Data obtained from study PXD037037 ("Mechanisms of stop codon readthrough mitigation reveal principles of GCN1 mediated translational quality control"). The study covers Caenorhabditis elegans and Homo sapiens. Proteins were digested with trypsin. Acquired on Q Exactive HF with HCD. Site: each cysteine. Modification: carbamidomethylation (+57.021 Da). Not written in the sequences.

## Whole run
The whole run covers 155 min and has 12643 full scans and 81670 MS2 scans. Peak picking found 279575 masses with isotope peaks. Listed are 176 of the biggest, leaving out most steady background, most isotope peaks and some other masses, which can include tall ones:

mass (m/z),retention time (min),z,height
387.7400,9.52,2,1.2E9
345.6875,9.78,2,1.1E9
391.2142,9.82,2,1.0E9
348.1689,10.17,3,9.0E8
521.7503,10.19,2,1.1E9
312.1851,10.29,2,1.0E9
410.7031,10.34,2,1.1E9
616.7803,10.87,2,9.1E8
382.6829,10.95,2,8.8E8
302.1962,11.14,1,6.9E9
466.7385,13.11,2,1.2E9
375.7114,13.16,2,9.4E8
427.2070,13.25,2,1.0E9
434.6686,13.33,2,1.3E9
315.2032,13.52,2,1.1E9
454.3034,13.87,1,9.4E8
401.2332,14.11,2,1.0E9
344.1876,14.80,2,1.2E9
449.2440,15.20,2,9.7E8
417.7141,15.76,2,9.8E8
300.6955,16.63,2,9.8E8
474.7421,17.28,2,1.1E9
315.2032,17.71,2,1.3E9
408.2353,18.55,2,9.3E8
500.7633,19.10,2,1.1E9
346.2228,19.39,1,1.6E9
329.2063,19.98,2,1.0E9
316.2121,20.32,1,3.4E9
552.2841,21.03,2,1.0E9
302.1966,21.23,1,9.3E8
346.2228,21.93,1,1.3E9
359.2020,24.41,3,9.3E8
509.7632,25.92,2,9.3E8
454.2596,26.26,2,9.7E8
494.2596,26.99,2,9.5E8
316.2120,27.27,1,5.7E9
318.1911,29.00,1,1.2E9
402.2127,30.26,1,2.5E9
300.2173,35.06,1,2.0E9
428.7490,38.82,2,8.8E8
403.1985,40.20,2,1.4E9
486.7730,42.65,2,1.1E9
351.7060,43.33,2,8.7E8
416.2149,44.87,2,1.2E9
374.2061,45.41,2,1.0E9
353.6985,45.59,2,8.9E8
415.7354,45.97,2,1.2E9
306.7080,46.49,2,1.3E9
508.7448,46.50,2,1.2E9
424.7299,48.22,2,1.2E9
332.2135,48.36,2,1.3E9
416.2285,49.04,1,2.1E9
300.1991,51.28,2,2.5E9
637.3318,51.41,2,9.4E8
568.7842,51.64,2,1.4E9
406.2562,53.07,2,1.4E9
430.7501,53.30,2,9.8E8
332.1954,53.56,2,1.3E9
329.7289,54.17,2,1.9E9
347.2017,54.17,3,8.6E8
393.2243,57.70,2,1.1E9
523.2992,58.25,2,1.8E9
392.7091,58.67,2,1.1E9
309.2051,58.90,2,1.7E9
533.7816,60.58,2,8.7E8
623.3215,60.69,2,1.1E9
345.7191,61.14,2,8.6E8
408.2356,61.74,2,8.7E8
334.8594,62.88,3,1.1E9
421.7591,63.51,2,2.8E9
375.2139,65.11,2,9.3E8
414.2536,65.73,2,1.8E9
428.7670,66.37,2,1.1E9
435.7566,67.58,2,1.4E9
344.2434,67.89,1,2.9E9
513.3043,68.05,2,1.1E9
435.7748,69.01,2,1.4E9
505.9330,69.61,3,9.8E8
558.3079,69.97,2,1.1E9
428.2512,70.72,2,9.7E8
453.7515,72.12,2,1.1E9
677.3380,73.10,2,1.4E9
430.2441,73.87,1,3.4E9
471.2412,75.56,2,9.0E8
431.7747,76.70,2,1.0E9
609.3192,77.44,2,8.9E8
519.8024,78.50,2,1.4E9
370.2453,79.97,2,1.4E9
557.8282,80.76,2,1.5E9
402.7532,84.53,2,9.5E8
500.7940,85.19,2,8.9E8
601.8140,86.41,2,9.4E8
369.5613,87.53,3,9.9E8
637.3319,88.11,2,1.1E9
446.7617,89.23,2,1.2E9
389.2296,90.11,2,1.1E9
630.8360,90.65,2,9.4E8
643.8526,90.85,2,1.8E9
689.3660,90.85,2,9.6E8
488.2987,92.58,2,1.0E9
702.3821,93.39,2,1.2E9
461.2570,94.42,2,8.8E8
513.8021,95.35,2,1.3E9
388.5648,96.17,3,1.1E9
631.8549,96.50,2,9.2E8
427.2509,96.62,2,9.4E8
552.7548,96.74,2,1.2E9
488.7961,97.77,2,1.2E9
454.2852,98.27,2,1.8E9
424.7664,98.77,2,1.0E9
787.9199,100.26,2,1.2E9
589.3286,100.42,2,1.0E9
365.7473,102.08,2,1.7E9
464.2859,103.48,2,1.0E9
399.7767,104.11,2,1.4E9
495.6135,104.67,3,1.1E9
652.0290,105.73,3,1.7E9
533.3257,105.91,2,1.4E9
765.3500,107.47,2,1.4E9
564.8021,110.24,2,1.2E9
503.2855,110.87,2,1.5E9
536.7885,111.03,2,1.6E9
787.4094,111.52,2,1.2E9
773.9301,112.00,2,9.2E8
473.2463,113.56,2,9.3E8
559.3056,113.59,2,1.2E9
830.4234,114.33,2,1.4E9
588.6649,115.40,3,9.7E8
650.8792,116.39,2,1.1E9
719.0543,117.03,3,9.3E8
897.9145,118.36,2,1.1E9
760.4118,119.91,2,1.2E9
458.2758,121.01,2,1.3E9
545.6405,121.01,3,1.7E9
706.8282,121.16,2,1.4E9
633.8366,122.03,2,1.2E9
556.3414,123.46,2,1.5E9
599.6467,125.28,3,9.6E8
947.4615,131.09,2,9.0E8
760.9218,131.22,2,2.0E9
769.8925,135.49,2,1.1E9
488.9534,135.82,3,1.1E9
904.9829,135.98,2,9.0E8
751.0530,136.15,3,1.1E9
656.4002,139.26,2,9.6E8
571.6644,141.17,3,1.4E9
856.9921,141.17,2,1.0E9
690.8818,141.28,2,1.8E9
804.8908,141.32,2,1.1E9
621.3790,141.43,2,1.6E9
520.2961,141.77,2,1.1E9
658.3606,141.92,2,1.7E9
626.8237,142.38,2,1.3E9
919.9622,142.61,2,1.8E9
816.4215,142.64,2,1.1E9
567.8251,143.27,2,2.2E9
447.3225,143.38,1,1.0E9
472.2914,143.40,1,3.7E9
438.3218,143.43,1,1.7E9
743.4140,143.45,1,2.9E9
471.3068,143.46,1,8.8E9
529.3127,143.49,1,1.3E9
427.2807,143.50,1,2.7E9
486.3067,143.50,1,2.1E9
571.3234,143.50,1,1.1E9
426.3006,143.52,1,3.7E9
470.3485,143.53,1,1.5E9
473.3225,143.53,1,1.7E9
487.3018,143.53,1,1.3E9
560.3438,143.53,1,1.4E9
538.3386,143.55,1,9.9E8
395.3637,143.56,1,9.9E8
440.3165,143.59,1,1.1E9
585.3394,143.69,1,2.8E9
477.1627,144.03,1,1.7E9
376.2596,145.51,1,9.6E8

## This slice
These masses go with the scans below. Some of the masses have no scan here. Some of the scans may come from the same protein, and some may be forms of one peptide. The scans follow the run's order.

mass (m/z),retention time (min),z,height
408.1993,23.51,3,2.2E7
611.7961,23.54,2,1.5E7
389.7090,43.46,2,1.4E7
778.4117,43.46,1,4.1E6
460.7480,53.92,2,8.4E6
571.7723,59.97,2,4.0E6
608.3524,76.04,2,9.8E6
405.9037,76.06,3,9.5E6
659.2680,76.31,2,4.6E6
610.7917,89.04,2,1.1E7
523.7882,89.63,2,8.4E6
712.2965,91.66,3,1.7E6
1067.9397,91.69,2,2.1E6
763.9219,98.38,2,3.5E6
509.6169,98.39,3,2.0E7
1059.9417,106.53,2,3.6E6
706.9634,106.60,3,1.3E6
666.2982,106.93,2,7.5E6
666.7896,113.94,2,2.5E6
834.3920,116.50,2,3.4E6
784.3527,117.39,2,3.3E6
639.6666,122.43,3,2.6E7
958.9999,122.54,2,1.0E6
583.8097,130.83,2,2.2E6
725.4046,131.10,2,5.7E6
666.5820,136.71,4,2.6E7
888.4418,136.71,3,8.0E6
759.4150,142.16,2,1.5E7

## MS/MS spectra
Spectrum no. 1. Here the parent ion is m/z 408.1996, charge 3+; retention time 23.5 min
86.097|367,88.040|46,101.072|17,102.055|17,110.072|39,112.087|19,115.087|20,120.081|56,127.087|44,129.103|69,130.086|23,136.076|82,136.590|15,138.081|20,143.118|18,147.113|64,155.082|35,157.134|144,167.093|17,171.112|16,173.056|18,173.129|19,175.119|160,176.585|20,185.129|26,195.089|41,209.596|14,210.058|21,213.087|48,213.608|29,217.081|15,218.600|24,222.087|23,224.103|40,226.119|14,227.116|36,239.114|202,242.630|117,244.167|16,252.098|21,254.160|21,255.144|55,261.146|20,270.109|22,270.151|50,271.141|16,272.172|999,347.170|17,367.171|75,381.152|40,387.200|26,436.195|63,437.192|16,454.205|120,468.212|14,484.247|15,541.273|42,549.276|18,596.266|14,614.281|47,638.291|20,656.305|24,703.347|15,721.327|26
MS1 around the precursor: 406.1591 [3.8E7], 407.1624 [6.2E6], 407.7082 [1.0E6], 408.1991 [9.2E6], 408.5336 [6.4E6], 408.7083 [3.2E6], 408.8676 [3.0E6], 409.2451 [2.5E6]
Fragment assignments: 175.119 [y1 +R] | 272.172 [y2 +P] | 136.590 [y2++] | 387.200 [y3 +D] | 484.247 [y4 +P] | 242.630 [y4++] | 541.273 [y5 +G] | 271.141 [y5++] | 656.305 [y6 +D] | 239.114 [b2 +TH] | 367.171 [b3 +Q] | 454.205 [b4 +S] | 254.160 [y2-H2O] | 255.144 [y2-NH3] | 638.291 [y6-H2O] | 436.195 [b4-H2O] | 218.600 [b4-H2O++] | 549.276 [b5-H2O] | 721.327 [b7-H2O] | 127.087 [GP-CO internal] | 155.082 [GP internal] | 173.056 [DG internal] | 213.087 [PD internal] | 270.109 [DGP internal] | 86.097 [L/I immonium] | 88.040 [D immonium] | 101.072 [Q immonium] | 110.072 [H immonium] | 112.087 [R-NH3 immonium]
Interpretation: THQSLDGPDPR
Posterior probability: 0.99
Other contenders: none in contention

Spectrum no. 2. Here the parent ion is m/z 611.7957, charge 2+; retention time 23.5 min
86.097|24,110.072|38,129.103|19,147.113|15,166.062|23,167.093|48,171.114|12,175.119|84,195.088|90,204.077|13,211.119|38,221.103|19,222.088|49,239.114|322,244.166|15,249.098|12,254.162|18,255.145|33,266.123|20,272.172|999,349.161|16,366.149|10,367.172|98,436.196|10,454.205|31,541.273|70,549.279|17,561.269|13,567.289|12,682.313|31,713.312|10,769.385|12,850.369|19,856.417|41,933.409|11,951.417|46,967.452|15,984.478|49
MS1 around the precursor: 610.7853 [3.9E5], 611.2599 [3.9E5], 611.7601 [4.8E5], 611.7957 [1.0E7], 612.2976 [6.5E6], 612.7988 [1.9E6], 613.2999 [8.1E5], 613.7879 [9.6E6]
The same neutral mass as scan 1, in a different charge state and at about the same time. Shared peaks include scan 1's b2, b3, b4, y1, y2 and y5.
Fragment assignments: 175.119 [y1 +R] | 272.172 [y2 +P] | 541.273 [y5 +GPD] | 769.385 [y7 +LD] | 856.417 [y8 +S] | 984.478 [y9 +Q] | 561.269 [y10++ +H] | 239.114 [b2 +TH] | 367.172 [b3 +Q] | 454.205 [b4 +S] | 567.289 [b5 +L] | 682.313 [b6 +D] | 951.417 [b9 +GPD] | 254.162 [y2-H2O] | 255.145 [y2-NH3] | 967.452 [y9-NH3] | 221.103 [b2-H2O] | 349.161 [b3-H2O] | 436.196 [b4-H2O] | 549.279 [b5-H2O] | 933.409 [b9-H2O] | 211.119 [a2] | 266.123 [HQ internal] | 86.097 [L/I immonium] | 110.072 [H immonium]
Interpretation: THQSLDGPDPR
Posterior probability: 0.99
Other contenders: none in contention

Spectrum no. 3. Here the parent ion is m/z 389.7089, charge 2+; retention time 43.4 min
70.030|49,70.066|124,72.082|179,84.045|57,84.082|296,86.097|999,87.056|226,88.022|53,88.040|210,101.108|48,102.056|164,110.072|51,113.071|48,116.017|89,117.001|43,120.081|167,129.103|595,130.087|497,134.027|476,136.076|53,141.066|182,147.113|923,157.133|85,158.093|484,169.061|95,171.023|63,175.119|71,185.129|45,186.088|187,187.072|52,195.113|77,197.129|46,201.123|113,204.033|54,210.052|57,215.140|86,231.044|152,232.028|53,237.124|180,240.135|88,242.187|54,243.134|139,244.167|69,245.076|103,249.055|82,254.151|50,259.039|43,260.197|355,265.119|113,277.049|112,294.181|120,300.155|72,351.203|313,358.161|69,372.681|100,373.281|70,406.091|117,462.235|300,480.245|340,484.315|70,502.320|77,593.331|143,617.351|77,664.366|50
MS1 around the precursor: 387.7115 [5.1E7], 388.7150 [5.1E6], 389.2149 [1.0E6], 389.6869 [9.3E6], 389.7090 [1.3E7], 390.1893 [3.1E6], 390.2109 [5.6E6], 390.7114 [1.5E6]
Fragment assignments: 147.113 [y1 +K] | 294.181 [y2 +F] | 351.203 [y3 +G] | 480.245 [y4 +E] | 593.331 [y5 +I] | 664.366 [y6 +A] | 186.088 [b2 +NA] | 129.103 [y1-H2O] | 130.087 [y1-NH3] | 462.235 [y4-H2O] | 169.061 [b2-NH3] | 87.056 [a1] | 158.093 [a2] | 157.133 [AI-CO internal] | 185.129 [AI internal] | 187.072 [EG internal] | 215.140 [IE-CO internal] | 243.134 [IE internal] | 300.155 [IEG internal] | 84.045 [E-H2O immonium] | 84.082 [K-NH3 immonium] | 86.097 [L/I immonium] | 101.108 [K immonium] | 102.056 [E immonium] | 120.081 [F immonium]
Interpretation: NAIEGFK
Posterior probability: 0.99
Other contenders: none in contention

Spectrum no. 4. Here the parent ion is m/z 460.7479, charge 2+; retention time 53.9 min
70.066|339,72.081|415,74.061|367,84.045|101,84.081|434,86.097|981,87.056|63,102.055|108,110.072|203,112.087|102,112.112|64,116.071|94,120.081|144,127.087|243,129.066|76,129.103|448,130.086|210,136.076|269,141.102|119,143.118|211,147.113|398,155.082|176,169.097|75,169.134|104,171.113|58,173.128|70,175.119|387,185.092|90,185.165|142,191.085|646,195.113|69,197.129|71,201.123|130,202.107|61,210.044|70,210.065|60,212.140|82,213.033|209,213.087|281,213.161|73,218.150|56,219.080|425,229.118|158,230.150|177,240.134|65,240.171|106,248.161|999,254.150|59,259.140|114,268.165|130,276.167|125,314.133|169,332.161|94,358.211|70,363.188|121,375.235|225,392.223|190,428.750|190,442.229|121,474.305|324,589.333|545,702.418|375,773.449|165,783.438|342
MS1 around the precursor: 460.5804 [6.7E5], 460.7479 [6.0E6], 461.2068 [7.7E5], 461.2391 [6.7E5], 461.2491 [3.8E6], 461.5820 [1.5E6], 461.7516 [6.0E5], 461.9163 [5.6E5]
Fragment assignments: 175.119 [y1 +R] | 276.167 [y2 +T] | 375.235 [y3 +V] | 474.305 [y4 +V] | 589.333 [y5 +D] | 702.418 [y6 +L] | 773.449 [y7 +A] | 219.080 [b2 +M[Oxidation]A] | 332.161 [b3 +L] | 259.140 [y2-NH3] | 358.211 [y3-NH3] | 155.082 [b2-CH4SO] | 268.165 [b3-CH4SO] | 191.085 [a2] | 428.750 [precursor-CH4SO++] | 72.081 [V immonium] | 74.061 [T immonium] | 86.097 [L/I immonium] | 112.087 [R-NH3 immonium]
Interpretation: M[Oxidation]ALDVVTR
Posterior probability: 0.99
Other contenders: none in contention

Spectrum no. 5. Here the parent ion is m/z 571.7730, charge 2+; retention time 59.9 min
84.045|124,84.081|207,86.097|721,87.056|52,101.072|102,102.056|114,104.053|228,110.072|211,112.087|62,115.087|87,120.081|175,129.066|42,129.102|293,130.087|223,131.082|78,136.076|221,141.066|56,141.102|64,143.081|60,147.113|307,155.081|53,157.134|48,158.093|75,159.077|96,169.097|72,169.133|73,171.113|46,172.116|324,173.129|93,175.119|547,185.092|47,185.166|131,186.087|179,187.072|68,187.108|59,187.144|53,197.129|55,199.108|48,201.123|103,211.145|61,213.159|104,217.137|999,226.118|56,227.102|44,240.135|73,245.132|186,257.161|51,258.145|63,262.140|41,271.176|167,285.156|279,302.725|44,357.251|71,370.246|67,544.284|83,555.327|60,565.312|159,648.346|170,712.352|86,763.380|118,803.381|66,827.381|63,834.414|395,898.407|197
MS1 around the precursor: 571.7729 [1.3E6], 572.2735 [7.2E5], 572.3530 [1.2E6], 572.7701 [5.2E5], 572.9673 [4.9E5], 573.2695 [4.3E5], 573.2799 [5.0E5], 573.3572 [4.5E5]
Fragment assignments: 175.119 [y1 +R] | 565.312 [y5] | 712.352 [y6 +M[Oxidation]] | 827.381 [y7 +D] | 898.407 [y8 +A] | 245.132 [b2 +MI] | 158.093 [y1-NH3] | 257.161 [y2-NH3] | 648.346 [y6-CH4SO] | 763.380 [y7-CH4SO] | 834.414 [y8-CH4SO] | 217.137 [a2] | 86.097 [L/I immonium] | 104.053 [M immonium] | 112.087 [R-NH3 immonium] | 136.076 [Y immonium]
Interpretation: MIADM[Oxidation]GAYVR
Posterior probability: 0.99
Other contenders: none in contention

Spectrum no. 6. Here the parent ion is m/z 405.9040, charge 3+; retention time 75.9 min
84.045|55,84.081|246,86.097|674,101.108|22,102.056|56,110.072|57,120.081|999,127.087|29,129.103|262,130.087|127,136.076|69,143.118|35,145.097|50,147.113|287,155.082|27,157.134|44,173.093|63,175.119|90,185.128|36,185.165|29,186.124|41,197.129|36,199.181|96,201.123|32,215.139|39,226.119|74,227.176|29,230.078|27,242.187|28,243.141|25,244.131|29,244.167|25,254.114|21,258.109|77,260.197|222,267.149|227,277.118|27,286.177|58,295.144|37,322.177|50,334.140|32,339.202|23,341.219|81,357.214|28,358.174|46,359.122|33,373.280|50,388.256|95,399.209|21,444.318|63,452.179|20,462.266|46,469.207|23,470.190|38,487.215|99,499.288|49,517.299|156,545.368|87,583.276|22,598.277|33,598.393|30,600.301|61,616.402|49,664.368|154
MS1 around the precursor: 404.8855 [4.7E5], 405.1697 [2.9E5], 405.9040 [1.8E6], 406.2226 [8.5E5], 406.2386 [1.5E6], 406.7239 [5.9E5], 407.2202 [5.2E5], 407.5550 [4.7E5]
Fragment assignments: 147.113 [y1 +K] | 260.197 [y2 +L] | 373.280 [y3 +I] | 444.318 [y4 +A] | 545.368 [y5 +T] | 616.402 [y6 +A] | 243.141 [b2 +KN] | 358.174 [b3 +D] | 487.215 [b4 +E] | 600.301 [b5 +L] | 129.103 [y1-H2O] | 130.087 [y1-NH3] | 242.187 [y2-H2O] | 598.393 [y6-H2O] | 226.119 [b2-NH3] | 469.207 [b4-H2O] | 470.190 [b4-NH3] | 583.276 [b5-NH3] | 101.108 [a1] | 244.131 [ATA internal] | 286.177 [LAT internal] | 357.214 [LATA internal] | 359.122 [NDE internal] | 84.045 [E-H2O immonium] | 84.081 [K-NH3 immonium] | 86.097 [L/I immonium] | 102.056 [E immonium]
Interpretation: KNDELATAILK
Posterior probability: 0.99
Other contenders: none in contention

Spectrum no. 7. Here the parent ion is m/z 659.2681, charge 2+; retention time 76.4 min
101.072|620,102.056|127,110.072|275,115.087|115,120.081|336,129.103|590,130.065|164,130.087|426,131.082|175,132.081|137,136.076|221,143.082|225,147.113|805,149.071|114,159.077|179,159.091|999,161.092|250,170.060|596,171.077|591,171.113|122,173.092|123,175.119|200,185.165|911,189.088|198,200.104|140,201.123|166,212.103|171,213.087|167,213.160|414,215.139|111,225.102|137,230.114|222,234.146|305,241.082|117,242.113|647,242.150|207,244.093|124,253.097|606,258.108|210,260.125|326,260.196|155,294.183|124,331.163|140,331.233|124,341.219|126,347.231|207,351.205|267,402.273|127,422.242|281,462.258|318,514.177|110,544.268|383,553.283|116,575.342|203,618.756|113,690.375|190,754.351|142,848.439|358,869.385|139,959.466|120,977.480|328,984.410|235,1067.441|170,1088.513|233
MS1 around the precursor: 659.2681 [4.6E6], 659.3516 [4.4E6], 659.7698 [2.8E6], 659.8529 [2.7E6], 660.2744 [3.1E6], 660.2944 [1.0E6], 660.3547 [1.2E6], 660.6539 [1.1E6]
Fragment assignments: 147.113 [y1 +K] | 294.183 [y2 +F] | 351.205 [y3 +G] | 422.242 [y4 +A] | 553.283 [y5 +M] | 754.351 [y7 +NS] | 869.385 [y8 +D] | 984.410 [y9 +D] | 129.103 [y1-H2O] | 130.087 [y1-NH3] | 120.081 [F immonium] | 159.091 [W immonium]
Interpretation: WM[Oxidation]DDNSMAGFK
Posterior probability: 0.99
Other contenders: none in contention
Another precursor seems to contribute: VLQEGTDIDLSK/2 at m/z 659.35, with 213.160 [b2] | 234.146 [y2] | 341.219 [b3] | 347.231 [y3] | 462.258 [y4] | 575.342 [y5] | 848.439 [y8] | 977.480 [y9]

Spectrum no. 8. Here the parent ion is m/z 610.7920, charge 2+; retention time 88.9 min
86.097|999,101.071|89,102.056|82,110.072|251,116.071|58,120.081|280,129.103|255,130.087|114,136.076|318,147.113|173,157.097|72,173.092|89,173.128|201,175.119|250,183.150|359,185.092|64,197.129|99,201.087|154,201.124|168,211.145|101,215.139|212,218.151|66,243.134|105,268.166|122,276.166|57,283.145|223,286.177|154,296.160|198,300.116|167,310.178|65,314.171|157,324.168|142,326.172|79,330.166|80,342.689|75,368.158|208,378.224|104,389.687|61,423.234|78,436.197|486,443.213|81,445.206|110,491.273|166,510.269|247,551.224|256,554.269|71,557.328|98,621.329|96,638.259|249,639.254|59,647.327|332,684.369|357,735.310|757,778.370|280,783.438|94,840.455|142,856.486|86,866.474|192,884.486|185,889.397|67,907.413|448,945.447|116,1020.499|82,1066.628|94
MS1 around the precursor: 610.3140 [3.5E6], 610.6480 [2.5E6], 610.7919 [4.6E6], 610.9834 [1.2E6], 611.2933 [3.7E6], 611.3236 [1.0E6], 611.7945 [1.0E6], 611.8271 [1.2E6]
Fragment assignments: 175.119 [y1 +R] | 276.166 [y2 +T] | 423.234 [y3 +F] | 510.269 [y4 +S] | 647.327 [y5 +H] | 324.168 [y5++] | 778.370 [y6 +M] | 389.687 [y6++] | 907.413 [y7 +E] | 1020.499 [y8 +I] | 554.269 [y9++ +S] | 201.087 [b2 +[Acetyl]-AS] | 314.171 [b3 +I] | 443.213 [b4 +E] | 889.397 [y7-H2O] | 445.206 [y7-H2O++] | 296.160 [b3-H2O] | 173.092 [a2] | 286.177 [a3] | 330.166 [SIE internal] | 86.097 [L/I immonium] | 102.056 [E immonium] | 110.072 [H immonium] | 120.081 [F immonium]
Interpretation: [Acetyl]-ASIEMHSFTR
Posterior probability: 0.99
Other contenders: none in contention
Another precursor seems to contribute: IGRIEDVTPIPSDCTR/3 at m/z 610.31, with 436.197 [y3] | 551.224 [y4] | 638.259 [y5] | 684.369 [b6] | 735.310 [y6] | 783.438 [b7] | 884.486 [b8] | 945.447 [y8]

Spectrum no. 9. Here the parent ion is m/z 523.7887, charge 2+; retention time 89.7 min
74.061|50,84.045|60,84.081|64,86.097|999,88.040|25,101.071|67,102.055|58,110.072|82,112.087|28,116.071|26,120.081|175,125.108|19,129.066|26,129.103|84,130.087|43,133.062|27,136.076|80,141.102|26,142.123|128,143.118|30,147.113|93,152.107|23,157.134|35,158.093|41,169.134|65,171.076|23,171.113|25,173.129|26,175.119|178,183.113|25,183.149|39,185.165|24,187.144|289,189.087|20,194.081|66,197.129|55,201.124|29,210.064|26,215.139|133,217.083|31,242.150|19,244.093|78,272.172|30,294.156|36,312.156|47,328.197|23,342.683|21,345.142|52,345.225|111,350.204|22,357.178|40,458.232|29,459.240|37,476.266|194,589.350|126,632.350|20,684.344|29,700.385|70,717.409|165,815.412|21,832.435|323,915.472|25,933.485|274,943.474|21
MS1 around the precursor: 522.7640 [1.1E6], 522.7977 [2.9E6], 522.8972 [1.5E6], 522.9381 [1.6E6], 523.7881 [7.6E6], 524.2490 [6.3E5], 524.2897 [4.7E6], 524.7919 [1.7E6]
Fragment assignments: 175.119 [y1 +R] | 345.225 [y3 +GL] | 476.266 [y4 +M] | 589.350 [y5 +L] | 717.409 [y6 +Q] | 832.435 [y7 +D] | 933.485 [y8 +T] | 215.139 [b2 +IT] | 158.093 [y1-NH3] | 328.197 [y3-NH3] | 459.240 [y4-NH3] | 700.385 [y6-NH3] | 815.412 [y7-NH3] | 915.472 [y8-H2O] | 197.129 [b2-H2O] | 312.156 [b3-H2O] | 684.344 [b6-H2O] | 187.144 [a2] | 143.118 [GL-CO internal] | 171.113 [GL internal] | 189.087 [TD-CO internal] | 217.083 [TD internal] | 242.150 [QL internal] | 244.093 [DQ internal] | 345.142 [TDQ internal] | 357.178 [DQL internal] | 74.061 [T immonium] | 84.045 [Q-NH3 immonium] | 86.097 [L/I immonium] | 88.040 [D immonium] | 101.071 [Q immonium] | 112.087 [R-NH3 immonium]
Interpretation: ITDQLMGLR
Posterior probability: 0.99
Other contenders: none in contention

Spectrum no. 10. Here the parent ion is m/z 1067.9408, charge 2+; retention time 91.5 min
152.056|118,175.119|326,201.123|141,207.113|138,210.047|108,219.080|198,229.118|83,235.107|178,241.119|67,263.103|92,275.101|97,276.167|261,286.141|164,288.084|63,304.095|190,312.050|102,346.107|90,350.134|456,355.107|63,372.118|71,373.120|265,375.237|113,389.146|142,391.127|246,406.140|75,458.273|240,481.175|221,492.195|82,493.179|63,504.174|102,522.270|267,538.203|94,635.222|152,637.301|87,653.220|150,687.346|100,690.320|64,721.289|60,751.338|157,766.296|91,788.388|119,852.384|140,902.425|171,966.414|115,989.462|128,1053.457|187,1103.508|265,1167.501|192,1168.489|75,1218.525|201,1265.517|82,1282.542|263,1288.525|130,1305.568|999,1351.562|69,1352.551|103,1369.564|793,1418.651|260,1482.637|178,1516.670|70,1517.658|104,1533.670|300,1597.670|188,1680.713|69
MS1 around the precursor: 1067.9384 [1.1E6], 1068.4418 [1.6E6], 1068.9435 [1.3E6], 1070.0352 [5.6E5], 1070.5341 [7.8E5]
Fragment assignments: 175.119 [y1 +R] | 276.167 [y2 +T] | 375.237 [y3 +V] | 522.270 [y4 +M[Oxidation]] | 637.301 [y5 +D] | 751.338 [y6 +N] | 852.384 [y7 +T] | 966.414 [y8 +N] | 1053.457 [y9 +S] | 1167.501 [y10 +N] | 1282.542 [y11 +D] | 1369.564 [y12 +S] | 1482.637 [y13 +I] | 1597.670 [y14 +D] | 304.095 [b3 +GDM] | 391.127 [b4 +S] | 538.203 [b5 +F] | 653.220 [b6 +D] | 766.296 [b7 +I] | 458.273 [y4-CH4SO] | 788.388 [y7-CH4SO] | 902.425 [y8-CH4SO] | 989.462 [y9-CH4SO] | 1103.508 [y10-CH4SO] | 1218.525 [y11-CH4SO] | 1265.517 [y11-NH3] | 1305.568 [y12-CH4SO] | 1351.562 [y12-H2O] | 1352.551 [y12-NH3] | 1418.651 [y13-CH4SO] | 1533.670 [y14-CH4SO] | 373.120 [b4-H2O] | 635.222 [b6-H2O] | 201.123 [IS internal] | 207.113 [SF-CO internal] | 219.080 [MS internal] | 229.118 [DI internal] | 235.107 [SF internal] | 263.103 [FD internal] | 350.134 [SFD internal] | 481.175 [DMSF internal]
Interpretation: GDMSFDISDNSNTNDM[Oxidation]VTR
Posterior probability: 0.99
Other contenders: none in contention

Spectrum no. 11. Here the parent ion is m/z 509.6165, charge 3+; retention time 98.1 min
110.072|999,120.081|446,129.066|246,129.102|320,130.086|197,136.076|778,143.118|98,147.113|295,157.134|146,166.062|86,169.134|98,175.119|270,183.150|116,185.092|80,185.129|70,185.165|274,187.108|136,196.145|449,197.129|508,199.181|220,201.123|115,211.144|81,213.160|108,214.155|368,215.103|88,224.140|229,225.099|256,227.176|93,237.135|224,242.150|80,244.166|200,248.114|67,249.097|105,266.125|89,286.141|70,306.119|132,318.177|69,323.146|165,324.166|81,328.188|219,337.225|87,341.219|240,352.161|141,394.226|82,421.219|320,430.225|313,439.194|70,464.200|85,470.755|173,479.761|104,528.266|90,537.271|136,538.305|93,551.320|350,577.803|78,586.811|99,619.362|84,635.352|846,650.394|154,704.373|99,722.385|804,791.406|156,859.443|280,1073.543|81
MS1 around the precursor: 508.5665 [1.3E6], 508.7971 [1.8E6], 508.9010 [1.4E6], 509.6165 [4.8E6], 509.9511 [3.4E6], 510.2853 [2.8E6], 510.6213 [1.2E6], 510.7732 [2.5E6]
Fragment assignments: 175.119 [y1 +R] | 538.305 [y4 +SIY] | 635.352 [y5 +P] | 318.177 [y5++] | 722.385 [y6 +S] | 859.443 [y7 +H] | 430.225 [y7++] | 479.761 [y8++ +V] | 1073.543 [y9 +D] | 537.271 [y9++] | 586.811 [y10++ +V] | 242.150 [b2 +QI] | 704.373 [y6-H2O] | 421.219 [y7-H2O++] | 470.755 [y8-H2O++] | 528.266 [y9-H2O++] | 577.803 [y10-H2O++] | 224.140 [b2-H2O] | 337.225 [b3-H2O] | 551.320 [b5-H2O] | 650.394 [b6-H2O] | 394.226 [b7-H2O++] | 214.155 [a2] | 185.092 [SP internal] | 185.165 [LV-CO internal] | 187.108 [VD-CO internal] | 199.181 [IL-CO internal] | 201.123 [SI internal] | 213.160 [LV internal] | 215.103 [VD internal] | 225.099 [HS internal] | 227.176 [IL internal] | 237.135 [VH internal] | 324.166 [VHS internal] | 328.188 [LVD internal] | 352.161 [DVH internal] | 439.194 [DVHS internal] | 110.072 [H immonium] | 136.076 [Y immonium]
Interpretation: QILVDVHSPSIYR
Posterior probability: 0.99
Other contenders: none in contention

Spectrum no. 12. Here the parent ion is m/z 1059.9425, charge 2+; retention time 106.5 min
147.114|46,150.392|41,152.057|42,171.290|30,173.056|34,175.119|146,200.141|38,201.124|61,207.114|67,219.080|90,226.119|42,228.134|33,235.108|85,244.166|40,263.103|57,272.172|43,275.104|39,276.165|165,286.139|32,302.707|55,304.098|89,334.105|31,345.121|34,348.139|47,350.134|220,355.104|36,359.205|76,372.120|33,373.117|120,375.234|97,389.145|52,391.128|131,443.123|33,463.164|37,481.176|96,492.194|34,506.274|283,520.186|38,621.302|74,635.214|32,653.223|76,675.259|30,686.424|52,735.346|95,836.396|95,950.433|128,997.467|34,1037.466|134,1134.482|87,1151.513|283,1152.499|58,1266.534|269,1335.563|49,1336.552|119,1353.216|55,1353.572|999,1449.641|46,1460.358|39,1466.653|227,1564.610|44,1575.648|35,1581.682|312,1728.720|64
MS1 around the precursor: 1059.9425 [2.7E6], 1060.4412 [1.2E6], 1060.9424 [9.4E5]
Against scan 10, the neutral mass is about 16.00 Da lighter. Recurring here: that scan's b3, b4, b6, y1, y2 and y3. Moved by the same mass: scan 10's y4 to 506.274, y5 to 621.302, y6 to 735.346, y7 to 836.396, y8 to 950.433.
Fragment assignments: 175.119 [y1 +R] | 276.165 [y2 +T] | 375.234 [y3 +V] | 506.274 [y4 +M] | 621.302 [y5 +D] | 735.346 [y6 +N] | 836.396 [y7 +T] | 950.433 [y8 +N] | 1037.466 [y9 +S] | 1151.513 [y10 +N] | 1266.534 [y11 +D] | 1353.572 [y12 +S] | 1466.653 [y13 +I] | 1581.682 [y14 +D] | 173.056 [b2 +GD] | 304.098 [b3 +M] | 391.128 [b4 +S] | 653.223 [b6 +FD] | 1134.482 [y10-NH3] | 1335.563 [y12-H2O] | 1336.552 [y12-NH3] | 1449.641 [y13-NH3] | 373.117 [b4-H2O] | 520.186 [b5-H2O] | 635.214 [b6-H2O] | 201.124 [IS internal] | 207.114 [SF-CO internal] | 219.080 [MS internal] | 235.108 [SF internal] | 263.103 [FD internal] | 334.105 [DMS internal] | 350.134 [SFD internal] | 481.176 [DMSF internal]
Interpretation: GDMSFDISDNSNTNDMVTR
Posterior probability: 0.99
Other contenders: none in contention

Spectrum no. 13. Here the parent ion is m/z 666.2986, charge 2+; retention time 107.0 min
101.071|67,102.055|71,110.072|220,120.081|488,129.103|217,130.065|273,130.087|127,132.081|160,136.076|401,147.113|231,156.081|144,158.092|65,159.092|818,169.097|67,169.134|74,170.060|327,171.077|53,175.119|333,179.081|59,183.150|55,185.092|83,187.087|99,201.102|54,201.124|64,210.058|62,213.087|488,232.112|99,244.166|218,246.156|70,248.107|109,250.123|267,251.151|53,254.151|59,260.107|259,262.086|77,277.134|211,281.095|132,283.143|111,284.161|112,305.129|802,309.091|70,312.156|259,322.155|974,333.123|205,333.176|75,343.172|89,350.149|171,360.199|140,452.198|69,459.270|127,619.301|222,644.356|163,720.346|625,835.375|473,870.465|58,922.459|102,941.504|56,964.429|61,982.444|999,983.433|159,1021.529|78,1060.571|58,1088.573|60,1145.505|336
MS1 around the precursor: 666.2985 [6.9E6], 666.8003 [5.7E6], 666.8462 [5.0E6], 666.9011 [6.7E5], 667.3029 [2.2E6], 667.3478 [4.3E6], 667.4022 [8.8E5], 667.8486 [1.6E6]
Fragment assignments: 175.119 [y1 +R] | 246.156 [y2 +A] | 360.199 [y3 +N] | 459.270 [y4 +V] | 619.301 [y5 +C] | 720.346 [y6 +T] | 835.375 [y7 +D] | 982.444 [y8 +F] | 1145.505 [y9 +Y] | 350.149 [b2 +WY] | 158.092 [y1-NH3] | 343.172 [y3-NH3] | 964.429 [y8-H2O] | 322.155 [a2] | 232.112 [CV-CO internal] | 260.107 [CV internal] | 262.086 [TC internal] | 120.081 [F immonium] | 136.076 [Y immonium] | 159.092 [W immonium]
Interpretation: WYFDTCVNAR
Posterior probability: 0.99
Other contenders: none in contention

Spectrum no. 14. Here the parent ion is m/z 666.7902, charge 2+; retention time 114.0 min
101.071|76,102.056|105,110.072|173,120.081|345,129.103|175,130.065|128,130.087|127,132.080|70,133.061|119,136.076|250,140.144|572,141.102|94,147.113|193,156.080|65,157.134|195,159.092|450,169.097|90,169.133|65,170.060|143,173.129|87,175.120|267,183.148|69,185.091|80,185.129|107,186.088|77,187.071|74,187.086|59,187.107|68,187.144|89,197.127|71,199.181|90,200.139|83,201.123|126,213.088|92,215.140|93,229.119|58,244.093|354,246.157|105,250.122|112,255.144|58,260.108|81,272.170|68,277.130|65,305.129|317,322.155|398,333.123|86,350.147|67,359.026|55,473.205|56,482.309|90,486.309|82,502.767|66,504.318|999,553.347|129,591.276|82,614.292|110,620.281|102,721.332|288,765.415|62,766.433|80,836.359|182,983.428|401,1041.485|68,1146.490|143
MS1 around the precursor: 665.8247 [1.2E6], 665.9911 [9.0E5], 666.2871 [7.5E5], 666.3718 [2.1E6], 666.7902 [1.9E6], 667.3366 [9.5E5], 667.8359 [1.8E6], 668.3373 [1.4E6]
Against scan 13, the neutral mass is about 0.98 Da heavier. Recurring here: that scan's b2, y1 and y2. Shifted by that mass: that scan's y5 to 620.281, y6 to 721.332, y7 to 836.359, y8 to 983.428, y9 to 1146.490.
Fragment assignments: 175.120 [y1 +R] | 246.157 [y2 +A] | 620.281 [y5 +CVN[Deamidated]] | 721.332 [y6 +T] | 836.359 [y7 +D] | 983.428 [y8 +F] | 1146.490 [y9 +Y] | 350.147 [b2 +WY] | 322.155 [a2] | 120.081 [F immonium] | 136.076 [Y immonium] | 159.092 [W immonium]
Interpretation: WYFDTCVN[Deamidated]AR
Posterior probability: 0.90
Other contenders: none in contention

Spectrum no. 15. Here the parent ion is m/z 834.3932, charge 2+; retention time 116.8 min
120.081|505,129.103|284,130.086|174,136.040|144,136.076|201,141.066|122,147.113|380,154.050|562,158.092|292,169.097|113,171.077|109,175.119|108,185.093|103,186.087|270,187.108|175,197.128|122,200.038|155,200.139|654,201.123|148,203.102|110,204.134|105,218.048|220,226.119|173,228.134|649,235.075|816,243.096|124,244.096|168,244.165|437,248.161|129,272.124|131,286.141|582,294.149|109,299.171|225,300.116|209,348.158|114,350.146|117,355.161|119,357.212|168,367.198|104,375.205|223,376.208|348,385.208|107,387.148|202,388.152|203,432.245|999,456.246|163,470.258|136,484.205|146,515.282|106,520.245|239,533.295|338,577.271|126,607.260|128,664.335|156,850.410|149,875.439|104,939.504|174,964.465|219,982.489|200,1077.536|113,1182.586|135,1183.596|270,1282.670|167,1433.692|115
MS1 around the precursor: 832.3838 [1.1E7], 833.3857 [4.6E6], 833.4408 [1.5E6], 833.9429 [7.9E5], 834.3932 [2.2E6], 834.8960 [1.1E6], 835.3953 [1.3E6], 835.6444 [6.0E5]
Fragment assignments: 147.113 [y1 +K] | 248.161 [y2 +T] | 432.245 [y4 +PS] | 533.295 [y5 +T] | 664.335 [y6 +M] | 850.410 [y7 +W] | 964.465 [y8 +N] | 1077.536 [y9 +L] | 1433.692 [y12 +IDQ] | 235.075 [b2 +SM[Oxidation]] | 348.158 [b3 +I] | 129.103 [y1-H2O] | 130.086 [y1-NH3] | 515.282 [y5-H2O] | 171.077 [b2-CH4SO] | 286.141 [TPS internal] | 470.258 [IDQL internal]
Interpretation: SM[Oxidation]IDQLNWMTPSTK
Posterior probability: 0.99
Other contenders: none in contention

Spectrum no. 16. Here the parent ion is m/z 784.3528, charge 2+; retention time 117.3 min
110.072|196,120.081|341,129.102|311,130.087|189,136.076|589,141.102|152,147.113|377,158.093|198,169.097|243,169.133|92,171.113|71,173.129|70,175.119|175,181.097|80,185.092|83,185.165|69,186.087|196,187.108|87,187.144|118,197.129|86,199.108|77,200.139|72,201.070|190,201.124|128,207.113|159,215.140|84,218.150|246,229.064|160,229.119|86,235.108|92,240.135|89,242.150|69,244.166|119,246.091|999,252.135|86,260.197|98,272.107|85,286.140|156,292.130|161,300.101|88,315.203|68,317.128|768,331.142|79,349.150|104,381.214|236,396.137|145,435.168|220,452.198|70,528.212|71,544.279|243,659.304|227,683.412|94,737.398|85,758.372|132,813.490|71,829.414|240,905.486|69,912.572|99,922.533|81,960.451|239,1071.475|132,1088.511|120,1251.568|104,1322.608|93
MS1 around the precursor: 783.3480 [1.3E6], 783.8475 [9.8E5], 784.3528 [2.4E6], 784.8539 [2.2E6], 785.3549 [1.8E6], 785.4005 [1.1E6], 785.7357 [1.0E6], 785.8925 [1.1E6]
Fragment assignments: 147.113 [y1 +K] | 218.150 [y2 +A] | 381.214 [y3 +Y] | 544.279 [y4 +Y] | 659.304 [y5 +D] | 758.372 [y6 +V] | 829.414 [y7 +A] | 960.451 [y8 +M] | 1088.511 [y9 +Q] | 1251.568 [y10 +Y] | 1322.608 [y11 +A] | 246.091 [b2 +MN] | 317.128 [b3 +A] | 129.102 [y1-H2O] | 130.087 [y1-NH3] | 200.139 [y2-H2O] | 201.124 [y2-NH3] | 1071.475 [y9-NH3] | 229.064 [b2-NH3] | 300.101 [b3-NH3] | 158.093 [NA-CO internal] | 171.113 [AV internal] | 186.087 [NA internal] | 207.113 [AY-CO internal] | 235.108 [AY internal] | 286.140 [AVD internal] | 292.130 [YQ internal] | 331.142 [QMA internal] | 349.150 [NAY internal] | 136.076 [Y immonium]
Interpretation: MNAYQMAVDYYAK
Posterior probability: 0.99
Other contenders: none in contention

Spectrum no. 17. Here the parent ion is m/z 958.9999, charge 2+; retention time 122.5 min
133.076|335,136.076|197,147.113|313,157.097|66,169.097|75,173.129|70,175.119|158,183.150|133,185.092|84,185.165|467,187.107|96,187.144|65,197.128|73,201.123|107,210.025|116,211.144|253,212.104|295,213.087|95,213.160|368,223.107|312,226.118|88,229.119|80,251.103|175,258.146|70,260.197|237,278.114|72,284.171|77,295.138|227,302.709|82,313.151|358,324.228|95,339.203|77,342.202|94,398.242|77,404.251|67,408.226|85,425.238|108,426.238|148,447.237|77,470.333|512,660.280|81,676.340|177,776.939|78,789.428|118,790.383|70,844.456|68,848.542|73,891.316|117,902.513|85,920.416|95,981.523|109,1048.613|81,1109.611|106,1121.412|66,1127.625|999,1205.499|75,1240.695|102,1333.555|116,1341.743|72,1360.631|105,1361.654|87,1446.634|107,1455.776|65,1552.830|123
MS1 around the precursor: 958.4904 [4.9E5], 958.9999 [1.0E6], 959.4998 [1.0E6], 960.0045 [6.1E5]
Fragment assignments: 147.113 [y1 +K] | 284.171 [y2 +H] | 447.237 [y3 +Y] | 676.340 [y5 +TQ] | 789.428 [y6 +L] | 902.513 [y7 +L] | 1127.625 [y9 +PQ] | 1240.695 [y10 +L] | 1341.743 [y11 +T] | 1455.776 [y12 +N] | 1552.830 [y13 +P] | 776.939 [y13++] | 251.103 [b2 +SY] | 790.383 [b7] | 1109.611 [y9-H2O] | 223.107 [a2] | 295.138 [PNT-H2O internal] | 313.151 [PNT internal] | 339.203 [LPQ internal] | 426.238 [PNTL internal] | 136.076 [Y immonium]
Interpretation: SYNPNTLPQLLTQYHK
Posterior probability: 0.99
Other contenders: none in contention

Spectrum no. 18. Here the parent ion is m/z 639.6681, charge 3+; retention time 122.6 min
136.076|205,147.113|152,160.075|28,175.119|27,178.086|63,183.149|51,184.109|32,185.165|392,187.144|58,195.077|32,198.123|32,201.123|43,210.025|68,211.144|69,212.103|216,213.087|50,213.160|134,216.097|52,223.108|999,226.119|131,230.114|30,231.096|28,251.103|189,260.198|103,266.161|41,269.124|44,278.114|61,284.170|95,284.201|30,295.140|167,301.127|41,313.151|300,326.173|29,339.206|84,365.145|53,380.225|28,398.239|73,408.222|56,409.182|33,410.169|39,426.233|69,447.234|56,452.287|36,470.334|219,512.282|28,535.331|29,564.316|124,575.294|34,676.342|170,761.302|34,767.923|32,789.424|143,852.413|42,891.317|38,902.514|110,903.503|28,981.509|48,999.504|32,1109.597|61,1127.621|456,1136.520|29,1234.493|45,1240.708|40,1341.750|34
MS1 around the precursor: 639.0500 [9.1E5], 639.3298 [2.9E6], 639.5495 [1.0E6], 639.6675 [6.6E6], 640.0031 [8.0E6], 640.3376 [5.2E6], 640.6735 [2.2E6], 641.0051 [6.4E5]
The same neutral mass as scan 17, in a different charge state and at about the same time. The peaks in common include scan 17's y2, y3, y5, y6, y7, y9, y10 and y11.
Fragment assignments: 147.113 [y1 +K] | 284.170 [y2 +H] | 447.234 [y3 +Y] | 575.294 [y4 +Q] | 676.342 [y5 +T] | 789.424 [y6 +L] | 902.514 [y7 +L] | 1127.621 [y9 +PQ] | 564.316 [y9++] | 1240.708 [y10 +L] | 1341.750 [y11 +T] | 251.103 [b2 +SY] | 365.145 [b3 +N] | 266.161 [y2-H2O] | 1109.597 [y9-H2O] | 767.923 [y13-H2O++] | 223.108 [a2] | 183.149 [LP-CO internal] | 184.109 [NP-CO internal] | 198.123 [PQ-CO internal] | 211.144 [LP internal] | 212.103 [NP internal] | 216.097 [NT internal] | 226.119 [PQ internal] | 230.114 [TQ internal] | 278.114 [YN internal] | 295.140 [PNT-H2O internal] | 301.127 [YH internal] | 313.151 [PNT internal] | 339.206 [LPQ internal] | 426.233 [PNTL internal] | 452.287 [LPQL internal] | 136.076 [Y immonium]
Interpretation: SYNPNTLPQLLTQYHK
Posterior probability: 0.99
Other contenders: none in contention

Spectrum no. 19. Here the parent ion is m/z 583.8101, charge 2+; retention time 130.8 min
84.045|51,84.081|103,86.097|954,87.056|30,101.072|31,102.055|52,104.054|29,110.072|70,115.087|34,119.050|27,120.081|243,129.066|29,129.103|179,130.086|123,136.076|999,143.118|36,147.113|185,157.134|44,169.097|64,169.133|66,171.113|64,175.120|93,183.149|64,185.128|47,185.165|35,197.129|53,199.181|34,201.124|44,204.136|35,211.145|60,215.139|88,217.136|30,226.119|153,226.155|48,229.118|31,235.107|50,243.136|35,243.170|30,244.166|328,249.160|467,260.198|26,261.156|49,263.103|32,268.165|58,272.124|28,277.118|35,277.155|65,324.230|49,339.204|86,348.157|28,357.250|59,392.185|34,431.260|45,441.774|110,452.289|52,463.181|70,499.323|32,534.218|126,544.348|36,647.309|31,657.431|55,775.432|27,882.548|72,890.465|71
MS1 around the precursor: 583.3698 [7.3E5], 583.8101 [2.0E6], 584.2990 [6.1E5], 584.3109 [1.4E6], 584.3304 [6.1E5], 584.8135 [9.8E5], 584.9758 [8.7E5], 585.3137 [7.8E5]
Fragment assignments: 147.113 [y1 +K] | 244.166 [y2 +P] | 357.250 [y3 +L] | 499.323 [y5 +AA] | 775.432 [y7 +FE] | 890.465 [y8 +D] | 277.155 [b2 +YL] | 392.185 [b3 +D] | 129.103 [y1-H2O] | 130.086 [y1-NH3] | 226.155 [y2-H2O] | 249.160 [a2] | 157.134 [AL-CO internal] | 183.149 [LP-CO internal] | 185.128 [AL internal] | 201.124 [LD-CO internal] | 211.145 [LP internal] | 229.118 [LD internal] | 235.107 [DF-CO internal] | 263.103 [DF internal] | 272.124 [EAA internal] | 277.118 [FE internal] | 348.157 [FEA internal] | 463.181 [DFEA internal] | 84.045 [E-H2O immonium] | 84.081 [K-NH3 immonium] | 86.097 [L/I immonium] | 102.055 [E immonium] | 120.081 [F immonium] | 136.076 [Y immonium]
Interpretation: YLDFEAALPK
Posterior probability: 0.99
Other contenders: none in contention

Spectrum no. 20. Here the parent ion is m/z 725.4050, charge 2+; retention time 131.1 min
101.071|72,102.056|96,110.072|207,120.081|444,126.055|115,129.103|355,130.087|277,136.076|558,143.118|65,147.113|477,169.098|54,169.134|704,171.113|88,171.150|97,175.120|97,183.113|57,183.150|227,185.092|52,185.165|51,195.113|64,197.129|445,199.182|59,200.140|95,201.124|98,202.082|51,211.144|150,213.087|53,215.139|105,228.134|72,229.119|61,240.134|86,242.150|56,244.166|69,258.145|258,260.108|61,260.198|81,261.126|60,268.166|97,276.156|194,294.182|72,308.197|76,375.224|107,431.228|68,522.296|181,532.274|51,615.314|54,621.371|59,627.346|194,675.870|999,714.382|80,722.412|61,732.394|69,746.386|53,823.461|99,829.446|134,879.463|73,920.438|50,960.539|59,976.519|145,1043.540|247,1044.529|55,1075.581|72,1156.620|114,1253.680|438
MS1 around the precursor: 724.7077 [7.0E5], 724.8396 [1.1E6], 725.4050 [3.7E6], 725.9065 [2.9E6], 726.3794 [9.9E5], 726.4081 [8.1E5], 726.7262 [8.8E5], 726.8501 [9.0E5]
Fragment assignments: 147.113 [y1 +K] | 276.156 [y2 +E] | 375.224 [y3 +V] | 522.296 [y4 +F] | 722.412 [y6 +TV] | 823.461 [y7 +T] | 1043.540 [y9 +GY] | 1156.620 [y10 +L] | 1253.680 [y11 +P] | 675.870 [y12++ +P] | 197.129 [b2 +VP] | 294.182 [b3 +P] | 627.346 [b6 +LGY] | 829.446 [b8 +TT] | 1075.581 [b10 +VF] | 129.103 [y1-H2O] | 130.087 [y1-NH3] | 258.145 [y2-H2O] | 169.134 [a2] | 143.118 [LG-CO internal] | 171.113 [LG internal] | 183.113 [TV-H2O internal] | 183.150 [PL-CO internal] | 195.113 [PP internal] | 201.124 [TV internal] | 211.144 [PL internal] | 229.119 [VE internal] | 268.166 [PLG internal] | 308.197 [PPL internal] | 431.228 [PLGY internal] | 532.274 [PLGYT internal] | 102.056 [E immonium] | 120.081 [F immonium] | 136.076 [Y immonium]
Interpretation: VPPLGYTTVFVEK
Posterior probability: 0.99
Other contenders: none in contention

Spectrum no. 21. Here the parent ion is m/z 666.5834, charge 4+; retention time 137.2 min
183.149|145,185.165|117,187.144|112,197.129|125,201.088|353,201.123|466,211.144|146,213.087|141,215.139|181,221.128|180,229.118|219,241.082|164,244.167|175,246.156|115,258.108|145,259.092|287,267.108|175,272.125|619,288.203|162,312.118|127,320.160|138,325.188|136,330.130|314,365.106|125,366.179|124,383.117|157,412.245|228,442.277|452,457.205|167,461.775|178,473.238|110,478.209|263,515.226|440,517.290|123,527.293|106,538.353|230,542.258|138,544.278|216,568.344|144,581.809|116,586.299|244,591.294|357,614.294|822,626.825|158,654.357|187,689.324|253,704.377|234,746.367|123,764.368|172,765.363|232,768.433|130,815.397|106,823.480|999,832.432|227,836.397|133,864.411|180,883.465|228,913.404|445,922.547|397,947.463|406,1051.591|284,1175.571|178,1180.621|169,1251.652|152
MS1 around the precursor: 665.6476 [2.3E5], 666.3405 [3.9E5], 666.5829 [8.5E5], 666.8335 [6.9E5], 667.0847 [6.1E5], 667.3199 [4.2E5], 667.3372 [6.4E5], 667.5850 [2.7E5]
Fragment assignments: 288.203 [y2 +LR] | 823.480 [y7] | 412.245 [y7++] | 922.547 [y8 +V] | 461.775 [y8++] | 1051.591 [y9 +E] | 1180.621 [y10 +E] | 515.226 [b4] | 614.294 [b5 +V] | 913.404 [b8 +PSD] | 457.205 [b8++] | 542.258 [b10++ +IG] | 517.290 [y9-H2O++] | 581.809 [y10-H2O++] | 221.128 [a2] | 586.299 [a5] | 258.108 [GAE internal] | 312.118 [AEE-H2O internal] | 330.130 [AEE internal] | 366.179 [EHV internal]
Interpretation: TFEHVPSDIGAEEAEEVGVEHLLR
Posterior probability: 0.90
Other contenders: none in contention

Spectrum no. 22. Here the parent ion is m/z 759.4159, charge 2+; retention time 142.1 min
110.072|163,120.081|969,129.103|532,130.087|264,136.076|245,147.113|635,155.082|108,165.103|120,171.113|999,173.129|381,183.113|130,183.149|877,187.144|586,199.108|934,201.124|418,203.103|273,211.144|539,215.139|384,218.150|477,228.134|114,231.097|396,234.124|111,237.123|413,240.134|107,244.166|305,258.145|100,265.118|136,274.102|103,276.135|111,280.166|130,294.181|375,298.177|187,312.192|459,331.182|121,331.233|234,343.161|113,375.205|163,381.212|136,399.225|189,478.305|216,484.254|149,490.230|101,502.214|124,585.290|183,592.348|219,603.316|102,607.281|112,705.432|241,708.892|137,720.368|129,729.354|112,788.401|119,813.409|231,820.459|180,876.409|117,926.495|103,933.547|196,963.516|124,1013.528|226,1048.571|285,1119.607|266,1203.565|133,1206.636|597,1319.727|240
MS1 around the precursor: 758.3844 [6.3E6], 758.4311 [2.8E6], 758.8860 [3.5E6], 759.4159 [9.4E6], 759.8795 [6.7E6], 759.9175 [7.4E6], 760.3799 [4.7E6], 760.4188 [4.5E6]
Fragment assignments: 147.113 [y1 +K] | 218.150 [y2 +A] | 331.233 [y3 +L] | 478.305 [y4 +F] | 592.348 [y5 +N] | 705.432 [y6 +L] | 820.459 [y7 +D] | 933.547 [y8 +L] | 1048.571 [y9 +D] | 1119.607 [y10 +A] | 1206.636 [y11 +S] | 1319.727 [y12 +L] | 708.892 [y13++ +P] | 199.108 [b2 +TP] | 312.192 [b3 +L] | 399.225 [b4 +S] | 585.290 [b6 +AD] | 813.409 [b8 +LD] | 926.495 [b9 +L] | 129.103 [y1-H2O] | 130.087 [y1-NH3] | 201.124 [y2-NH3] | 294.181 [b3-H2O] | 381.212 [b4-H2O] | 171.113 [a2] | 183.149 [PL-CO internal] | 211.144 [PL internal] | 228.134 [LN internal] | 274.102 [SAD internal] | 280.166 [PLS-H2O internal] | 298.177 [PLS internal] | 343.161 [DLN internal] | 375.205 [LNF internal] | 490.230 [DLNF internal] | 120.081 [F immonium]
Interpretation: TPLSADLDLNFLAK
Posterior probability: 0.99
Other contenders: none in contention

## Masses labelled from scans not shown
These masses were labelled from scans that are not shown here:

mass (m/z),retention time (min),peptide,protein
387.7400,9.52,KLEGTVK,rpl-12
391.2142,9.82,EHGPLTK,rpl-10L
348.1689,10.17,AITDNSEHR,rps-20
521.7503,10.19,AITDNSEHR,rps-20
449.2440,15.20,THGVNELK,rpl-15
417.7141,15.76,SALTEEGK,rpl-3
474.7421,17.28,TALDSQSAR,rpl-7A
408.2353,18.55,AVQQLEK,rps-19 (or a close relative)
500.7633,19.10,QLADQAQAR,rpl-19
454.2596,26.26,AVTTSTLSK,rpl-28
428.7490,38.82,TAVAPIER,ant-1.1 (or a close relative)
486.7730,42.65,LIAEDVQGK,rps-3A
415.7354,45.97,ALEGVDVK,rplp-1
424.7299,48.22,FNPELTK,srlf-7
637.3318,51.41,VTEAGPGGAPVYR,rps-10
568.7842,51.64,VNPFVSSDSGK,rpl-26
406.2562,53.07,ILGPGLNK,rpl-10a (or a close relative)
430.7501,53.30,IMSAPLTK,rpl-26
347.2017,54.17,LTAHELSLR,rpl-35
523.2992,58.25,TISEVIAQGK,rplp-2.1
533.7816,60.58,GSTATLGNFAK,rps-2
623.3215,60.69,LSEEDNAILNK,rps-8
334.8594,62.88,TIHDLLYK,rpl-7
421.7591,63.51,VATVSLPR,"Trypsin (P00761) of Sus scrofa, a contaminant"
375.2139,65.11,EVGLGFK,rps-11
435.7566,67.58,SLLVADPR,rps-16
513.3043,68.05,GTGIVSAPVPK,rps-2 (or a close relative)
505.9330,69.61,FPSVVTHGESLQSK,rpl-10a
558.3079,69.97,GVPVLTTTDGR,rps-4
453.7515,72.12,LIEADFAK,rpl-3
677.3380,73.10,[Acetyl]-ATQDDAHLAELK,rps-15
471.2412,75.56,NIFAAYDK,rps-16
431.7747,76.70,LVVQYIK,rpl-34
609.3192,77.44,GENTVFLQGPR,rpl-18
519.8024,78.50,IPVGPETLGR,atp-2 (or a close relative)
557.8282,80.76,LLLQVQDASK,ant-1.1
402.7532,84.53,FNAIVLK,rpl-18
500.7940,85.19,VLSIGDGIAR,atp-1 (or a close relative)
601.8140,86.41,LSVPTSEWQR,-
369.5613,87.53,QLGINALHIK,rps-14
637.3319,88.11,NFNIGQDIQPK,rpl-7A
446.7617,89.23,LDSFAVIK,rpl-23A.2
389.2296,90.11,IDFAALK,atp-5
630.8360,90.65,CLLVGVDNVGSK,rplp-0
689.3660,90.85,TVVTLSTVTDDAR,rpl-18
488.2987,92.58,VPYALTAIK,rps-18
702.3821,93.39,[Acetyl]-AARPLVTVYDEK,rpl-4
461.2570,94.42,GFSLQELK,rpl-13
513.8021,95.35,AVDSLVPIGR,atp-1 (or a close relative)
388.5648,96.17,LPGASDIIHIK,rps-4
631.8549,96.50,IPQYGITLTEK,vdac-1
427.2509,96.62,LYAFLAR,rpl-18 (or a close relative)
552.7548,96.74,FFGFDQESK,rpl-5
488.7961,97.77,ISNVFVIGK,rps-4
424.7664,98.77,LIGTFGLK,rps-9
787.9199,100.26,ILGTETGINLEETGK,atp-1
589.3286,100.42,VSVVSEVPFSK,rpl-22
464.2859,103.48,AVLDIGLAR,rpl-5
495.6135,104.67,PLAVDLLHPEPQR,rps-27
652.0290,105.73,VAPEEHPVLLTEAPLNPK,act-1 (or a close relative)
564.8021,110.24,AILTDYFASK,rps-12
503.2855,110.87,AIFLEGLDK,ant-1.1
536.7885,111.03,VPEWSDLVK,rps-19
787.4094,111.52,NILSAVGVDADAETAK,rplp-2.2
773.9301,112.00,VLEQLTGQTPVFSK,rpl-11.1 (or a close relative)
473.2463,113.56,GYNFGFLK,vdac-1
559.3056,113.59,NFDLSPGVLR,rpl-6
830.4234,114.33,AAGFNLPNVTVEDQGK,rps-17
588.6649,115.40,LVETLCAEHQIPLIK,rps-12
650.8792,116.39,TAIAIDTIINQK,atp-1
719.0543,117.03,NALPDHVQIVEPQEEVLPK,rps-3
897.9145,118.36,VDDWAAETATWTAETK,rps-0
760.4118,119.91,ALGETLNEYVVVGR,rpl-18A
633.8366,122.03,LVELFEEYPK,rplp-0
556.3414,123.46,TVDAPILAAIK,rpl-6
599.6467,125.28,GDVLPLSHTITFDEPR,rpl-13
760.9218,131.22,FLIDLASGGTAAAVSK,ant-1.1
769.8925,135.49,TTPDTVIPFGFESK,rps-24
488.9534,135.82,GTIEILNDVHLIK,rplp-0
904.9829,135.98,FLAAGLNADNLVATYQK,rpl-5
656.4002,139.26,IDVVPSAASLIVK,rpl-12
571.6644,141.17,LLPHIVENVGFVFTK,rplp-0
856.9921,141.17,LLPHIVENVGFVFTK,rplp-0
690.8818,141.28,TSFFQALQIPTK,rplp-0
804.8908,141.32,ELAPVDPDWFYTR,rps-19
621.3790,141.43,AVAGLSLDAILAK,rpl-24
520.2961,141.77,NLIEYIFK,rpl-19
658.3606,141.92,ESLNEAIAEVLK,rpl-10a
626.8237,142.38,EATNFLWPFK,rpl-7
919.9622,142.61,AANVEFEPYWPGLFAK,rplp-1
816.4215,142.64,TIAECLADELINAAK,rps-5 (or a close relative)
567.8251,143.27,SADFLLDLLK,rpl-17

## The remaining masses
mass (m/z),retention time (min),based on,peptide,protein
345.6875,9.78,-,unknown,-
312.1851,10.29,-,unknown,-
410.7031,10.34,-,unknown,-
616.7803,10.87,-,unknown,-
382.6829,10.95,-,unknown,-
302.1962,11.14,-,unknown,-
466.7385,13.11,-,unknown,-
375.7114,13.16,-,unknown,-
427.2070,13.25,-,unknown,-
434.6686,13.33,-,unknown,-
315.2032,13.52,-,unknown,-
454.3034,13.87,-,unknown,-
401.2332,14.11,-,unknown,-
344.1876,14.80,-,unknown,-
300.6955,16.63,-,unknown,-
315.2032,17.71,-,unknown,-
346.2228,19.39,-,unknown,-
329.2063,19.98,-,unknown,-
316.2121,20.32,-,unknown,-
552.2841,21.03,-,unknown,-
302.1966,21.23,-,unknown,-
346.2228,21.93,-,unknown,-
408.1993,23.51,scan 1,THQSLDGPDPR,nep-17
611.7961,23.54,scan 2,THQSLDGPDPR,nep-17
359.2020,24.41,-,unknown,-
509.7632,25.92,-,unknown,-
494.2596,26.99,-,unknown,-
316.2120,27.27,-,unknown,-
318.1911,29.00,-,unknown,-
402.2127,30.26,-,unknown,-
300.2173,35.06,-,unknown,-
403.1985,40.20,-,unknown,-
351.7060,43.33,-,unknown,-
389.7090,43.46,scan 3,NAIEGFK,eif-2alpha
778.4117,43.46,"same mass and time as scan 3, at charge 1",NAIEGFK,eif-2alpha
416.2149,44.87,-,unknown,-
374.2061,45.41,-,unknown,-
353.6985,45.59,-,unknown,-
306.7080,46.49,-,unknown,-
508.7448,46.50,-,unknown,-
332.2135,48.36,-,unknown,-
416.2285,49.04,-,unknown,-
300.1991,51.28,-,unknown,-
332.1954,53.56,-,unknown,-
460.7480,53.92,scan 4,M[Oxidation]ALDVVTR,nep-17
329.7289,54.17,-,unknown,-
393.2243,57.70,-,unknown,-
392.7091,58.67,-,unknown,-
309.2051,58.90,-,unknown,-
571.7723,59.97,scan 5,MIADM[Oxidation]GAYVR,eif-2alpha
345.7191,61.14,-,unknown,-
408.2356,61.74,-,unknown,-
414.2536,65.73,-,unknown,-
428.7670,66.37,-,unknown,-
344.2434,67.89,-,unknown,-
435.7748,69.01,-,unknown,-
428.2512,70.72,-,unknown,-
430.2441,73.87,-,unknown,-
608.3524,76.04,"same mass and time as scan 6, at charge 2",KNDELATAILK,cdc-48.2
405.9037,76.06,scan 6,KNDELATAILK,cdc-48.2
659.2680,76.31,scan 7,WM[Oxidation]DDNSMAGFK,nep-17
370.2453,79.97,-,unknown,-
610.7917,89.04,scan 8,[Acetyl]-ASIEMHSFTR,ndrr-1
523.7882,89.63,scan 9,ITDQLMGLR,rpn-8
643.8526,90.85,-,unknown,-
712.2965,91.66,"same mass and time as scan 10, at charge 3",GDMSFDISDNSNTNDM[Oxidation]VTR,nep-17
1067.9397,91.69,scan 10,GDMSFDISDNSNTNDM[Oxidation]VTR,nep-17
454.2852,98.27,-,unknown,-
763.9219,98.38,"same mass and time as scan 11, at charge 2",QILVDVHSPSIYR,nep-17
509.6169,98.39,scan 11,QILVDVHSPSIYR,nep-17
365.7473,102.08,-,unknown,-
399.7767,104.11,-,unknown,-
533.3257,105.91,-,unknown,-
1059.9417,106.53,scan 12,GDMSFDISDNSNTNDMVTR,nep-17
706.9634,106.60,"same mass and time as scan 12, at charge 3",GDMSFDISDNSNTNDMVTR,nep-17
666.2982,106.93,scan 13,WYFDTCVNAR,nep-17
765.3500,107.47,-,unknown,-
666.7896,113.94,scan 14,WYFDTCVN[Deamidated]AR,nep-17
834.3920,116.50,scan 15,SM[Oxidation]IDQLNWMTPSTK,nep-17
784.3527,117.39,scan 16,MNAYQMAVDYYAK,nep-17
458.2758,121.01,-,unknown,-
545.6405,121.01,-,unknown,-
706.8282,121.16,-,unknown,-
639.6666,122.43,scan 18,SYNPNTLPQLLTQYHK,nep-17
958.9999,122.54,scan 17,SYNPNTLPQLLTQYHK,nep-17
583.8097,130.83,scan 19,YLDFEAALPK,Glycosyl hydrolase family 63 C-terminal domain-containing protein (Q21662)
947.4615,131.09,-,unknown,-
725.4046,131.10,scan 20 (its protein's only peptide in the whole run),VPPLGYTTVFVEK,aman-1 (rests on one peptide)
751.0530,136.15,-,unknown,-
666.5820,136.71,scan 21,TFEHVPSDIGAEEAEEVGVEHLLR,rpn-8
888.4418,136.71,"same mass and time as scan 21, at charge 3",TFEHVPSDIGAEEAEEVGVEHLLR,rpn-8
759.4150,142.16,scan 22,TPLSADLDLNFLAK,cdc-48.2
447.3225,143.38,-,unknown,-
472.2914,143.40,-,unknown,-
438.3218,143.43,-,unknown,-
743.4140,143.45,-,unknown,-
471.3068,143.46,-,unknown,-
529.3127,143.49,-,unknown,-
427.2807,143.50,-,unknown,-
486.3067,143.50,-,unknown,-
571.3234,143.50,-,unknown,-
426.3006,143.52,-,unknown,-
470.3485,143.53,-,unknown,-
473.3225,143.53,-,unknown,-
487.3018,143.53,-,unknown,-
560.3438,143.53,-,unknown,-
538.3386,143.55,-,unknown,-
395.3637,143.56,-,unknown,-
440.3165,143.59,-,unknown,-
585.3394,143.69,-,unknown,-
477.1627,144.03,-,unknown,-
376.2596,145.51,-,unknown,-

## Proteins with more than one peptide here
- Scans 1, 2, 4, 7, 10, 11, 12, 13, 14, 15, 16, 17 and 18: 9 peptides of Peptidase_M13_N domain-containing protein (nep-17, O45569). These scans cover residues 128-146, 165-174, 342-357, 528-541, 790-802, 866-878, 1058-1065, 1432-1442 and 1493-1503 of its 1589 residues.
- Scans 3 and 5: 2 peptides of Eukaryotic translation initiation factor 2 subunit 1 (eif-2alpha, Q9BKU3). These scans cover residues 23-32 and 256-262 of its 342 residues.
- Scans 6 and 22: 2 peptides of Transitional endoplasmic reticulum ATPase homolog 2 (cdc-48.2, P54812). These scans cover residues 14-24 and 669-682 of its 810 residues.
- Scans 9 and 21: 2 peptides of 26S proteasome non-ATPase regulatory subunit 7 (rpn-8, O61792). These scans cover residues 187-210 and 224-232 of its 362 residues.